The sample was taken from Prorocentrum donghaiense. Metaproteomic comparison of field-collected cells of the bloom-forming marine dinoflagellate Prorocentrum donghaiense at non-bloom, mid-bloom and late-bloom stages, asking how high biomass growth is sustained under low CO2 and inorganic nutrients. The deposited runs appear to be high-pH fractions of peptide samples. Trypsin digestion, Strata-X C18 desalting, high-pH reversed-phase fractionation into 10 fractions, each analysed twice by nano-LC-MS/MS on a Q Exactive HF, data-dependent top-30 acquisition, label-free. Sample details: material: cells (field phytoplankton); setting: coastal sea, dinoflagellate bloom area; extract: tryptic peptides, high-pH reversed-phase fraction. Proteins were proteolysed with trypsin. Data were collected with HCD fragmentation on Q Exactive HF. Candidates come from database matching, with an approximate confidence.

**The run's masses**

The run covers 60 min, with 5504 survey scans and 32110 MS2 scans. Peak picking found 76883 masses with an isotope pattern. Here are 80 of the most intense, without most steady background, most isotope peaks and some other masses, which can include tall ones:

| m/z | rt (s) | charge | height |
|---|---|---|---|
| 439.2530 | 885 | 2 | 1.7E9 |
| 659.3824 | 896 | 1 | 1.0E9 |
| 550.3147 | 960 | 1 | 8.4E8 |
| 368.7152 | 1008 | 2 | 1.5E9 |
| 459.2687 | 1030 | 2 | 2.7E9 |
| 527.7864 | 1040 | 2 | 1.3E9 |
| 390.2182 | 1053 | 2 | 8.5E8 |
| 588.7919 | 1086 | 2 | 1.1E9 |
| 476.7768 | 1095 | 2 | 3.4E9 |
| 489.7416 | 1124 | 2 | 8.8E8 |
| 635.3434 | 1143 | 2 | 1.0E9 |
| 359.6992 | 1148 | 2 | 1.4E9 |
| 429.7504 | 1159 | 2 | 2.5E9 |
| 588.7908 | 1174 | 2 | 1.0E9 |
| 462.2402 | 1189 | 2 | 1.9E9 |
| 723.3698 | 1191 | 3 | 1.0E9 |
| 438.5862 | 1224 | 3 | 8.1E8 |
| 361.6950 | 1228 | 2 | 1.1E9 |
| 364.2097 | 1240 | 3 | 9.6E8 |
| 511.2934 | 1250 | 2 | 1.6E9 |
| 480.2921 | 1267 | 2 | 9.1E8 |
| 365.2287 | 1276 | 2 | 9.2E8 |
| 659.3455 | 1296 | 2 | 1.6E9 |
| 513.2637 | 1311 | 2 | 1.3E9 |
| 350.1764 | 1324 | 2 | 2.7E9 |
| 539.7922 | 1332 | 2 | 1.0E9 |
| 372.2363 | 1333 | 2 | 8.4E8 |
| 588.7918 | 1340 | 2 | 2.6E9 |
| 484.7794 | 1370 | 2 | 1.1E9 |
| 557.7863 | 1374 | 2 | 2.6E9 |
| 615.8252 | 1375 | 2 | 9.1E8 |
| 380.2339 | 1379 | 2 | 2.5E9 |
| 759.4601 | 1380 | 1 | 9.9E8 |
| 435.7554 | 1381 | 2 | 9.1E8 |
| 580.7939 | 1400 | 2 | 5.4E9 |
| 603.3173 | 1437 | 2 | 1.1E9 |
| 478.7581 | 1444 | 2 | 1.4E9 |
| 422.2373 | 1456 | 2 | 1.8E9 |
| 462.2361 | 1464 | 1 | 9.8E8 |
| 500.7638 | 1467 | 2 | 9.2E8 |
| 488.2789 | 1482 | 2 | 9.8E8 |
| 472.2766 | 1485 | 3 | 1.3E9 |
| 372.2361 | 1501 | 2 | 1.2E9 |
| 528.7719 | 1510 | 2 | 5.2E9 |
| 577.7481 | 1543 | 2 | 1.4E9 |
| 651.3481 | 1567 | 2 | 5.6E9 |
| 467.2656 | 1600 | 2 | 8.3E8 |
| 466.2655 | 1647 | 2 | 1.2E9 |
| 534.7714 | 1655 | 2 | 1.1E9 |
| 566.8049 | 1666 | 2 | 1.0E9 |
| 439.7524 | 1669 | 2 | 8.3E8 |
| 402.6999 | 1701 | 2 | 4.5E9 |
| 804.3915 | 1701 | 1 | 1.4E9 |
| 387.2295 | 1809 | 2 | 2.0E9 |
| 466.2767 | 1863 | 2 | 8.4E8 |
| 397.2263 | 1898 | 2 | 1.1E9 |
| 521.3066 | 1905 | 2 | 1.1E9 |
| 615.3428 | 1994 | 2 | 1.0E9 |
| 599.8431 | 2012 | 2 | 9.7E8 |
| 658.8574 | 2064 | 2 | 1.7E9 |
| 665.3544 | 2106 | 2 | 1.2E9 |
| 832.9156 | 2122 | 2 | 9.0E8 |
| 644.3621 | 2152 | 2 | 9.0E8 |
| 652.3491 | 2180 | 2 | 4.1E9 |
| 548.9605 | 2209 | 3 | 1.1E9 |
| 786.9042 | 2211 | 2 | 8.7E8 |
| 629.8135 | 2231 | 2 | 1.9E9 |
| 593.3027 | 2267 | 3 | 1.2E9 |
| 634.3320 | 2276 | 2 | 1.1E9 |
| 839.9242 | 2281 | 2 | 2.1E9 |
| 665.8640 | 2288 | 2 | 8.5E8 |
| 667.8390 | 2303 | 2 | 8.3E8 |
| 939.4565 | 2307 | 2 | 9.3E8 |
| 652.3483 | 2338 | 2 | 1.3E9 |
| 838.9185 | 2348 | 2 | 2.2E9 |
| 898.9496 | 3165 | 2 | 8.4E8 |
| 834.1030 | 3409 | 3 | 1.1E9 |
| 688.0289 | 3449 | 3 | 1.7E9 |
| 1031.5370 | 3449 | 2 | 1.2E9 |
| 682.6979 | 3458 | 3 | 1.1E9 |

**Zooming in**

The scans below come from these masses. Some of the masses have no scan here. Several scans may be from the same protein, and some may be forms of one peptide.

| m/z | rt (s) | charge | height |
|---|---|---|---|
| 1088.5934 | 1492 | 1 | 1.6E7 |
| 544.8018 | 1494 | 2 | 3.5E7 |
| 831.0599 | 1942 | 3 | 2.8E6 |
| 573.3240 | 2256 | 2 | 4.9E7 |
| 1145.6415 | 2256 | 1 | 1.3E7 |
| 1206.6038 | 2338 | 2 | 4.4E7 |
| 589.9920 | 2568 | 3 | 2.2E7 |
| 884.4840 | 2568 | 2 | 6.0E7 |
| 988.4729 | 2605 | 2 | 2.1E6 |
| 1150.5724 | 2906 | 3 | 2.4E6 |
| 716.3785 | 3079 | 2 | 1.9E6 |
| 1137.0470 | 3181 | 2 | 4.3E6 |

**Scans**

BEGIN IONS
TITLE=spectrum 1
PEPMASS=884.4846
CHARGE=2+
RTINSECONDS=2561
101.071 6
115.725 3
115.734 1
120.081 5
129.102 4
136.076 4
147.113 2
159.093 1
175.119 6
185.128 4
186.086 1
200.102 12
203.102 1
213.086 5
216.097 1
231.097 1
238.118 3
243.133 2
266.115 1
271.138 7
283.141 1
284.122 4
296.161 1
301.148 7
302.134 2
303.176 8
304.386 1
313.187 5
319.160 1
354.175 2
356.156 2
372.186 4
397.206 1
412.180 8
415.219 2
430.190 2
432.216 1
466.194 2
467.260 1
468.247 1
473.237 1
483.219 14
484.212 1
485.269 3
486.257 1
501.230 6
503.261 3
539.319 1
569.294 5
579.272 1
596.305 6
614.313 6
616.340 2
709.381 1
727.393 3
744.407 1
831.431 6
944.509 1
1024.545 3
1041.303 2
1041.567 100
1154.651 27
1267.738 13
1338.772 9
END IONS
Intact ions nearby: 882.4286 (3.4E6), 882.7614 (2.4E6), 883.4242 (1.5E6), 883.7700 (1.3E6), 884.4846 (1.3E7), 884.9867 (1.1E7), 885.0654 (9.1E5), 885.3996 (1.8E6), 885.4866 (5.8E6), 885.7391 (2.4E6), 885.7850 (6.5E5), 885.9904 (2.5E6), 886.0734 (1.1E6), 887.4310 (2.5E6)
Labelled peaks:
y1+	175.119
y2+	303.176
y3+	432.216
y4+	503.261
y5+	616.340
y7+	831.431
y8+	944.509
y9+	1041.567
y10+	1154.651
y11+	1267.738
y12+	1338.772
b2+	231.097
b3+	302.134
b4+	430.190
b5+	501.230
b6+	614.313
b7+	727.393
y9-NH3+	1024.545
b2-H2O+	213.086
b3-H2O+	284.122
b4-H2O+	412.180
b5-H2O+	483.219
b6-H2O+	596.305
b7-H2O+	709.381
a2+	203.102
a5+	473.237
internal-AL	185.128
internal-AQ	200.102
internal-SQ	216.097
internal-AQA	271.138
internal-TAQ-H2O	283.141
internal-TAQ	301.148
internal-QAL	313.187
internal-TAQA	372.186
internal-PISQI	539.319
imm(Q)	101.071
Best match: ETAQALLPISQIAEQR
How sure: secure, 99%
Lower-ranked matches: n/a
From: S1 motif domain-containing protein (PCOR1329_LOCUS74448, A0ABN9X8L8, Prorocentrum cordatum)

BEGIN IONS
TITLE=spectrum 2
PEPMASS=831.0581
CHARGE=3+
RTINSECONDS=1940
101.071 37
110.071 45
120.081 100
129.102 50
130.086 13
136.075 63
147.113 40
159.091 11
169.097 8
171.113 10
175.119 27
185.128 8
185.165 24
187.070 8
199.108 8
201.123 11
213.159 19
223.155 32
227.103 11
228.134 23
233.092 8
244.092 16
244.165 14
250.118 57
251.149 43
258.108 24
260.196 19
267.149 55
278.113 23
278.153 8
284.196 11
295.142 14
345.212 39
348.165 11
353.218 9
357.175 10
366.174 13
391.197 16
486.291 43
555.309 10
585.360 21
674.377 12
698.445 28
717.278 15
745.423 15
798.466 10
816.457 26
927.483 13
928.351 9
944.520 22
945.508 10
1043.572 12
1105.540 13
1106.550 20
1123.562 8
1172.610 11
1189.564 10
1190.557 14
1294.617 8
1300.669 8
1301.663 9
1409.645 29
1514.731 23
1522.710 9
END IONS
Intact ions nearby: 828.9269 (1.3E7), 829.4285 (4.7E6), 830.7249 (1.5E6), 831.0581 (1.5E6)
Labelled peaks:
y1+	147.113
y3+	345.212
y6+	674.377
y7+	745.423
y8+	816.457
y9+	944.520
y10+	1043.572
y11+	1172.610
y12+	1300.669
b2+	295.142
b7+	928.351
y1-H2O+	129.102
y1-NH3+	130.086
y9-NH3+	927.483
a2+	267.149
internal-VQE	357.175
internal-YVQ	391.197
imm(Q)	101.071
imm(F)	120.081
imm(Y)	136.075
y12+ M+1	1301.663
Best match: FFQDM[Oxidation]QDYVQEVQAANSKPTK selected as M+1
How sure: probable, 95%
Lower-ranked matches: n/a
From: hydroxymethylbilane synthase (PCOR1329_LOCUS19190, A0ABN9RB04, Prorocentrum cordatum)

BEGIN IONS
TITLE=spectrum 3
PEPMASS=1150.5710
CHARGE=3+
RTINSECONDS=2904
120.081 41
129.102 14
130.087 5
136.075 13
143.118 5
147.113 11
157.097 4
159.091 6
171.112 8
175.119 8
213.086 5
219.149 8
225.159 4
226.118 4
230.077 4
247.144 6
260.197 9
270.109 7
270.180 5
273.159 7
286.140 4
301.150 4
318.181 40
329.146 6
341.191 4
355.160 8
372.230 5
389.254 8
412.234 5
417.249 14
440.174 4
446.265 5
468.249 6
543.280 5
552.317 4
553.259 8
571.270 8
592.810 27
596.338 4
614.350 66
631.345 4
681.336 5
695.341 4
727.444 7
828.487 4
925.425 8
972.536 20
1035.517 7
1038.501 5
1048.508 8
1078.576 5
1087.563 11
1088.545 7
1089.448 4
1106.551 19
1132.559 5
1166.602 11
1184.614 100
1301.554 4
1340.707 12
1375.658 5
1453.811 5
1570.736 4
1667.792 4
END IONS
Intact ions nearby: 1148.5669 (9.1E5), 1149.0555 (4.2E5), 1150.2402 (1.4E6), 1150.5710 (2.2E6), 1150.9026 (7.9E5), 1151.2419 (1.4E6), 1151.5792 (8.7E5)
Labelled peaks:
y1+	147.113
y2+	260.197
y4+	446.265
y6+	614.350
y8+	828.487
y10+	972.536
y11+	1087.563
y12+	1184.614
y12++	592.810
y14+	1340.707
b2+	171.112
b3+	318.181
b4+	417.249
b6+	695.341
b9+	1035.517
b10+	1106.551
b13+	1375.658
b22++	1132.559
y1-H2O+	129.102
y1-NH3+	130.087
y6-H2O+	596.338
y12-H2O+	1166.602
b10-H2O+	1088.545
a2+	143.118
a4+	389.254
internal-GV	157.097
internal-DP	213.086
internal-FV-CO	219.149
internal-APG	226.118
internal-FV	247.144
internal-PGD	270.109
internal-GVL	270.180
internal-PSR	341.191
internal-PAGE	355.160
internal-PAGEL	468.249
internal-PN[Deamidated]GSTL	571.270
imm(F)	120.081
imm(Y)	136.075
Best match: GLFVYDPSRAPGDYENGGVLGVPN[Deamidated]GSTLPAGELK selected as M+2
How sure: probable, 90%
Lower-ranked matches: n/a
From: Uncharacterized protein (PCOR1329_LOCUS67245, A0ABN9WGW7, Prorocentrum cordatum)

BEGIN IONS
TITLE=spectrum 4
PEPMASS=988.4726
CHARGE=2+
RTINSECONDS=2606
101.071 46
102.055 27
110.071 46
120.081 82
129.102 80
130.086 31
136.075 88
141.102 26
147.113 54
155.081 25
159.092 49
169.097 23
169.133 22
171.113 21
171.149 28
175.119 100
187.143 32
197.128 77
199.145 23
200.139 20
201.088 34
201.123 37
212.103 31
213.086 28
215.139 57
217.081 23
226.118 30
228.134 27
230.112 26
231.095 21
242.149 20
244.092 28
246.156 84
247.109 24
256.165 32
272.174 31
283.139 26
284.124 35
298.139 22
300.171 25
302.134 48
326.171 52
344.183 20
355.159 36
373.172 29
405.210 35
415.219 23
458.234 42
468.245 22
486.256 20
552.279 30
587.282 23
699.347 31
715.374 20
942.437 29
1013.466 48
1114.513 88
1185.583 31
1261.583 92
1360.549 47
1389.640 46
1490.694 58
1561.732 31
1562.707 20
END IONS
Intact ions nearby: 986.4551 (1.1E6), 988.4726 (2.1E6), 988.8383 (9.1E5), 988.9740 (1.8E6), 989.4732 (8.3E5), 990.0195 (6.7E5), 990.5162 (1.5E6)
Labelled peaks: nothing assigned
Best match: no confident match

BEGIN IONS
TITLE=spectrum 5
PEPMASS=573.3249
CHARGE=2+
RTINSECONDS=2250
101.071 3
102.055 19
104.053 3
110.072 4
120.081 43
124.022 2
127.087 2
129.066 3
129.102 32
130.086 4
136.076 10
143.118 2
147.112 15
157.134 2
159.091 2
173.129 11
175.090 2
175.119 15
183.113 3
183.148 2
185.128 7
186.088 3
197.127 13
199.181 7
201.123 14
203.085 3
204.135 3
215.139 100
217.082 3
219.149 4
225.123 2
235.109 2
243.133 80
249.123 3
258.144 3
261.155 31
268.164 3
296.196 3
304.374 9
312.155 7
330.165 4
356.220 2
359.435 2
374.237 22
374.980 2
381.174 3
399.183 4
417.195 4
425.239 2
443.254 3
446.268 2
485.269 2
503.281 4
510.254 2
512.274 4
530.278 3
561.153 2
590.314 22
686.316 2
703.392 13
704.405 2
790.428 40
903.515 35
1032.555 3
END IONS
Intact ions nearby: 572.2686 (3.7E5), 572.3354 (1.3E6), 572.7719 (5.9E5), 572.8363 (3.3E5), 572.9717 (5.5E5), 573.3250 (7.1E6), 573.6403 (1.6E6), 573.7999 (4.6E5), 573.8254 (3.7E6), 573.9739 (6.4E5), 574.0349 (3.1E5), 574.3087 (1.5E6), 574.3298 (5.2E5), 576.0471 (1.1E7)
Labelled peaks:
y1+	147.112
y2+	204.135
y3+	261.155
y4+	374.237
y5+	503.281
y6+	590.314
y7+	703.392
y8+	790.428
y9+	903.515
y10+	1032.555
b2+	243.133
b3+	356.220
y1-H2O+	129.102
y1-NH3+	130.086
y5-H2O+	485.269
b2-H2O+	225.123
b4-H2O+	425.239
a2+	215.139
internal-IS-CO	173.129
internal-IS-H2O	183.113
internal-IS	201.123
internal-SE	217.082
internal-EIS-H2O	312.155
internal-EIS	330.165
internal-SLSE	417.195
imm(E)	102.055
Best match: LEISLSEIGGK
How sure: secure, 99%
Lower-ranked matches: n/a
From: hydroxymethylbilane synthase (PCOR1329_LOCUS19190, A0ABN9RB04, Prorocentrum cordatum)

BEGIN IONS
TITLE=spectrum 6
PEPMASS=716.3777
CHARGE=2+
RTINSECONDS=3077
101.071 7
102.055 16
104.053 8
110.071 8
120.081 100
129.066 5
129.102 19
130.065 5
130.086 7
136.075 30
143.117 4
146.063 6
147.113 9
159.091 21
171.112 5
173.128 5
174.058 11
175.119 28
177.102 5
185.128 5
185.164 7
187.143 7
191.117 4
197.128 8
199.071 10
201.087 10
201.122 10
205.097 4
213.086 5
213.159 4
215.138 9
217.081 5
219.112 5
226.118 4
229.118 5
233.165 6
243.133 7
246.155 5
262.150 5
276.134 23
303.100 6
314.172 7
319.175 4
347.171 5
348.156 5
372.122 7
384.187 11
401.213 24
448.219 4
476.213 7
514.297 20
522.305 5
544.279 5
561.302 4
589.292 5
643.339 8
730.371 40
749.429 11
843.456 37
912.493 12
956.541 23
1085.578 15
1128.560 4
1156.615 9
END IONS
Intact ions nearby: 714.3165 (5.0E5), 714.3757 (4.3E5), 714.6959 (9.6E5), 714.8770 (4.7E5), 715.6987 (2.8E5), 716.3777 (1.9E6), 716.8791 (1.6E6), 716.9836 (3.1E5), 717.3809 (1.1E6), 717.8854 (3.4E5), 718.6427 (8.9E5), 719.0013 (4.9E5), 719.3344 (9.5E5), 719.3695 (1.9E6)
Labelled peaks:
y1+	175.119
y3+	401.213
y4+	514.297
y5+	643.339
y6+	730.371
y7+	843.456
y8+	956.541
y9+	1085.578
y10+	1156.615
b2+	129.066
b3+	276.134
b4+	347.171
b5+	476.213
b6+	589.292
y3-NH3+	384.187
a2+	101.071
a4+	319.175
a5+	448.219
a6+	561.302
internal-LS-CO	173.128
internal-GF-CO	177.102
internal-FA-CO	191.117
internal-SE-H2O	199.071
internal-AE	201.087
internal-LS	201.122
internal-GF	205.097
internal-EL-CO	215.138
internal-SE	217.081
internal-FA	219.112
internal-EL	243.133
internal-AEL	314.172
internal-FAE	348.156
imm(E)	102.055
imm(F)	120.081
Best match: AGFAELLSELPER
How sure: secure, 99%
Lower-ranked matches: n/a
From: Nuclear pore protein (PCOR1329_LOCUS61027, A0ABN9VW50, Prorocentrum cordatum)

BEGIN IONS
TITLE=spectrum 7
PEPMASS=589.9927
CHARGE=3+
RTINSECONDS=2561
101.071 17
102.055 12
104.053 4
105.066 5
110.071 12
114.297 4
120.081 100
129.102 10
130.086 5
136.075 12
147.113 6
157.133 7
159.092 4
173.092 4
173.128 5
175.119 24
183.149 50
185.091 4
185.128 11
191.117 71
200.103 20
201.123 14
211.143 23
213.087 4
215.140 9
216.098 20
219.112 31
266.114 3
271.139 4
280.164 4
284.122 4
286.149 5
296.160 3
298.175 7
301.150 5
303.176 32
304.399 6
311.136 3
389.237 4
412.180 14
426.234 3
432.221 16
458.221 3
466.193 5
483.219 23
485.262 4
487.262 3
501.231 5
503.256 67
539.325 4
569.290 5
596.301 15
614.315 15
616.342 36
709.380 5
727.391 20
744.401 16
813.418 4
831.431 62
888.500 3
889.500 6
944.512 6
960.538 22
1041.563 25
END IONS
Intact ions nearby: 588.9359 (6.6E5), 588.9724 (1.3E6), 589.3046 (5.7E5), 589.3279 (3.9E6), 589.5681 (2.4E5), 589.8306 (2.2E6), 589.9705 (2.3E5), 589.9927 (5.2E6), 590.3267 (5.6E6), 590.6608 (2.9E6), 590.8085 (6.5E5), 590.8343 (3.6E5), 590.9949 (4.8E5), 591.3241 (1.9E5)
The same neutral mass as scan 1, at another charge and at about the same time. The peaks in common include that scan's y1+, y2+, y3+, y4+, y5+, y7+, y8+ and y9+.
Labelled peaks:
y1+	175.119
y2+	303.176
y3+	432.221
y4+	503.256
y5+	616.342
y6+	744.401
y7+	831.431
y8+	944.512
y9+	1041.563
b5+	501.231
b6+	614.315
b7+	727.391
y2-NH3+	286.149
y7-H2O+	813.418
b2-H2O+	213.087
b3-H2O+	284.122
b4-H2O+	412.180
b5-H2O+	483.219
b6-H2O+	596.301
b7-H2O+	709.380
a1+	102.055
internal-AL-CO	157.133
internal-TA	173.092
internal-IS-CO	173.128
internal-LP-CO	183.149
internal-AL	185.128
internal-AQ	200.103
internal-IS	201.123
internal-LP	211.143
internal-SQ	216.098
internal-AQA	271.139
internal-PIS-H2O	280.164
internal-PIS	298.175
internal-TAQ	301.150
internal-PISQ	426.234
imm(Q)	101.071
Best match: ETAQALLPISQIAEQR
How sure: secure, 99%
Lower-ranked matches: n/a
From: S1 motif domain-containing protein (PCOR1329_LOCUS74448, A0ABN9X8L8, Prorocentrum cordatum)

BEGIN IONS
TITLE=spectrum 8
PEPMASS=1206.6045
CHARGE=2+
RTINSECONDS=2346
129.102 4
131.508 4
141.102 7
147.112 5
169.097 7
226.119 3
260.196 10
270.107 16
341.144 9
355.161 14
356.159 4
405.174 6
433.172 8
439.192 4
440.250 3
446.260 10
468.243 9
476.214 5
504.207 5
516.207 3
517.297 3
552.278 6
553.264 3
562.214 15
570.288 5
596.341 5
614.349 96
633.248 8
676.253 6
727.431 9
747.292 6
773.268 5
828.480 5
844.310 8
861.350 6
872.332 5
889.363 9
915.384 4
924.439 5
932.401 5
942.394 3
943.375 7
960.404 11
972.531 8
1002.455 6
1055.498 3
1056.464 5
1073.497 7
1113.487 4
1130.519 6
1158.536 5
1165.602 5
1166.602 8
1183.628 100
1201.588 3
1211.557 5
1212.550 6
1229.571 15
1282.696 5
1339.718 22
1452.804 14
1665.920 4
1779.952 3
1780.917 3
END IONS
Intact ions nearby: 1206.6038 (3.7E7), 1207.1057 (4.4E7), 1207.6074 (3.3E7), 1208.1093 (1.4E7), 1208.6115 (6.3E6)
Labelled peaks:
y1+	147.112
y2+	260.196
y4+	446.260
y5+	517.297
y6+	614.349
y7+	727.431
y8+	828.480
y10+	972.531
y12+	1183.628
y13+	1282.696
y14+	1339.718
y15+	1452.804
y18+	1665.920
y19+	1779.952
b2+	169.097
b3+	226.119
b4+	341.144
b5+	504.207
b6+	633.248
b7+	747.292
b10+	960.404
b11+	1073.497
b12+	1130.519
b13+	1229.571
y1-H2O+	129.102
y6-H2O+	596.341
y12-NH3+	1166.602
b9-NH3+	844.310
b10-H2O+	942.394
b10-NH3+	943.375
b11-NH3+	1056.464
b12-NH3+	1113.487
b13-H2O+	1211.557
b13-NH3+	1212.550
a2+	141.102
a5+	476.214
a13+	1201.588
internal-PGD	270.107
internal-PAGE	355.161
internal-PGDY	433.172
internal-PAGEL	468.243
internal-PGDYE	562.214
internal-PNGSTL	570.288
internal-PGDYEN	676.253
Best match: APGDYENGGVLGVPNGSTLPAGELK
How sure: secure, 99%
Lower-ranked matches: n/a
From: Uncharacterized protein (PCOR1329_LOCUS67245, A0ABN9WGW7, Prorocentrum cordatum)

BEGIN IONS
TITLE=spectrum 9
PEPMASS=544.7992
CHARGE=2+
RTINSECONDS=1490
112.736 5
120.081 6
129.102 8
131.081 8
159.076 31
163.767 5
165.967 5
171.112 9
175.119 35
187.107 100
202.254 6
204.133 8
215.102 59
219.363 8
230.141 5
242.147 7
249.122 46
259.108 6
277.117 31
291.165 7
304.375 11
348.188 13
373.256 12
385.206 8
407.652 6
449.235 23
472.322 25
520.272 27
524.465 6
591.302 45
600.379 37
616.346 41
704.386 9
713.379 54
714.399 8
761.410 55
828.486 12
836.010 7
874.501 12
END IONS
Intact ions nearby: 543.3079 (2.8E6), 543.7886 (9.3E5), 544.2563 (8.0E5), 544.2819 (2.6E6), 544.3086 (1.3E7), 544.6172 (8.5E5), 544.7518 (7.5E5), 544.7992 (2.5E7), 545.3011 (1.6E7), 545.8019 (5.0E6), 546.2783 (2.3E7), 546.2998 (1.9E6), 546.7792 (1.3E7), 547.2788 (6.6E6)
Labelled peaks:
y2+	204.133
y3+	291.165
y4+	348.188
y5+	449.235
y6+	520.272
y7+	591.302
y8+	704.386
y9+	761.410
y10+	874.501
b2+	215.102
b4+	385.206
y1-H2O+	129.102
a2+	187.107
internal-TG-CO	131.081
internal-TG	159.076
internal-IG	171.112
internal-GIA	242.147
Best match: DVIGIAATGSGK
How sure: secure, 99%
Lower-ranked matches: n/a
From: RNA helicase (PCOR1329_LOCUS46607, A0ABN9UA33, Prorocentrum cordatum)

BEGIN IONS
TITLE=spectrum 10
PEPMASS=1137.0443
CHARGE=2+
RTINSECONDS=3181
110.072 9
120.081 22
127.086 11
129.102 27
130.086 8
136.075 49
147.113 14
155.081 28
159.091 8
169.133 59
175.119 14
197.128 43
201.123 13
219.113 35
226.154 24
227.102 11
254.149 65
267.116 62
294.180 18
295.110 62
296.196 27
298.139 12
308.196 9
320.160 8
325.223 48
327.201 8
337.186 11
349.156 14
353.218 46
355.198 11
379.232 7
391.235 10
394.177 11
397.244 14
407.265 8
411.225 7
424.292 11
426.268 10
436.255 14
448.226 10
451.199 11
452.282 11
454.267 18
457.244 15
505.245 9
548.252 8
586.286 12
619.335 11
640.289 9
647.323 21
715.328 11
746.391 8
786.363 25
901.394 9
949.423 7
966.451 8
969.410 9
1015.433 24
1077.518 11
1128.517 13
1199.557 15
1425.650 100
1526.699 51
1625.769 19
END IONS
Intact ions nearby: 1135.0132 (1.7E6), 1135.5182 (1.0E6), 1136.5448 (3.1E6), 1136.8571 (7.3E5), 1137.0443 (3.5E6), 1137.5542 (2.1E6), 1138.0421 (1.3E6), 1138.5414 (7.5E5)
Labelled peaks:
y1+	147.113
y2+	294.180
y3+	457.244
y4+	586.286
y5+	715.328
y6+	786.363
y7+	901.394
y8+	1015.433
y9+	1128.517
y10+	1199.557
y12+	1425.650
y13+	1526.699
y14+	1625.769
b2+	295.110
b3+	394.177
b4+	451.199
b5+	548.252
b6+	647.323
b7+	746.391
y1-H2O+	129.102
y1-NH3+	130.086
a2+	267.116
internal-GP-CO	127.086
internal-GP	155.081
internal-PV-CO	169.133
internal-PV	197.128
internal-VT	201.123
internal-PE	227.102
internal-VGP	254.149
internal-PVV	296.196
internal-PEA	298.139
internal-VGPV	353.218
internal-PVVT	397.244
internal-PEAI	411.225
internal-PEAIND	640.289
imm(F)	120.081
imm(Y)	136.075
Best match: YMVGPVVTPEAINDAEEYFK selected as M+1
How sure: secure, 99%
Lower-ranked matches: n/a
From: Nicotinamide phosphoribosyltransferase (PCOR1329_LOCUS65968, A0ABN9WFH9, Prorocentrum cordatum)

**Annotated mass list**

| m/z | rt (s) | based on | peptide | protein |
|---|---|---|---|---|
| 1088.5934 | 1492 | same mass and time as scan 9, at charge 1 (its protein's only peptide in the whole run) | DVIGIAATGSGK | RNA helicase (A0ABN9UA33) (rests on one peptide) |
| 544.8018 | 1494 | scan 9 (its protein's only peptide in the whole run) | DVIGIAATGSGK | RNA helicase (A0ABN9UA33) (rests on one peptide) |
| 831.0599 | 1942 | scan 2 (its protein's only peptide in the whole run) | FFQDM[Oxidation]QDYVQEVQAANSKPTK selected as M+1 | hydroxymethylbilane synthase (A0ABN9RB04) (rests on one peptide) |
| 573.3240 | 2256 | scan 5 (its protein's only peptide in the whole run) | LEISLSEIGGK | hydroxymethylbilane synthase (A0ABN9RB04) (rests on one peptide) |
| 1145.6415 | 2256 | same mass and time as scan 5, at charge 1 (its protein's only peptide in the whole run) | LEISLSEIGGK | hydroxymethylbilane synthase (A0ABN9RB04) (rests on one peptide) |
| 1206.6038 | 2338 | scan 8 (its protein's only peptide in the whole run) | APGDYENGGVLGVPNGSTLPAGELK | Uncharacterized protein (A0ABN9WGW7) (rests on one peptide) |
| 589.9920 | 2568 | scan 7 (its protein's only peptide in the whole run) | ETAQALLPISQIAEQR | S1 motif domain-containing protein (A0ABN9X8L8) (rests on one peptide) |
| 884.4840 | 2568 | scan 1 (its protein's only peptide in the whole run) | ETAQALLPISQIAEQR | S1 motif domain-containing protein (A0ABN9X8L8) (rests on one peptide) |
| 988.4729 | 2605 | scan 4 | unknown | - |
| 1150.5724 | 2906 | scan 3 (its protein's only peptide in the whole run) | GLFVYDPSRAPGDYENGGVLGVPN[Deamidated]GSTLPAGELK selected as M+2 | Uncharacterized protein (A0ABN9WGW7) (rests on one peptide) |
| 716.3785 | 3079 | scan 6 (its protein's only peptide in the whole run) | AGFAELLSELPER | Nuclear pore protein (A0ABN9VW50) (rests on one peptide) |
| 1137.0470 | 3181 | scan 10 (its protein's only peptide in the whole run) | YMVGPVVTPEAINDAEEYFK selected as M+1 | Nicotinamide phosphoribosyltransferase (A0ABN9WFH9) (rests on one peptide) |

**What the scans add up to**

- Scans 2 and 5: 2 peptides of hydroxymethylbilane synthase (PCOR1329_LOCUS19190, A0ABN9RB04, Prorocentrum cordatum). These scans cover residues 180-190 and 2810-2830 of its 2833 residues.
- Scans 3 and 8: 2 peptides of Uncharacterized protein (PCOR1329_LOCUS67245, A0ABN9WGW7, Prorocentrum cordatum). These scans cover residues 775-808 of its 852 residues.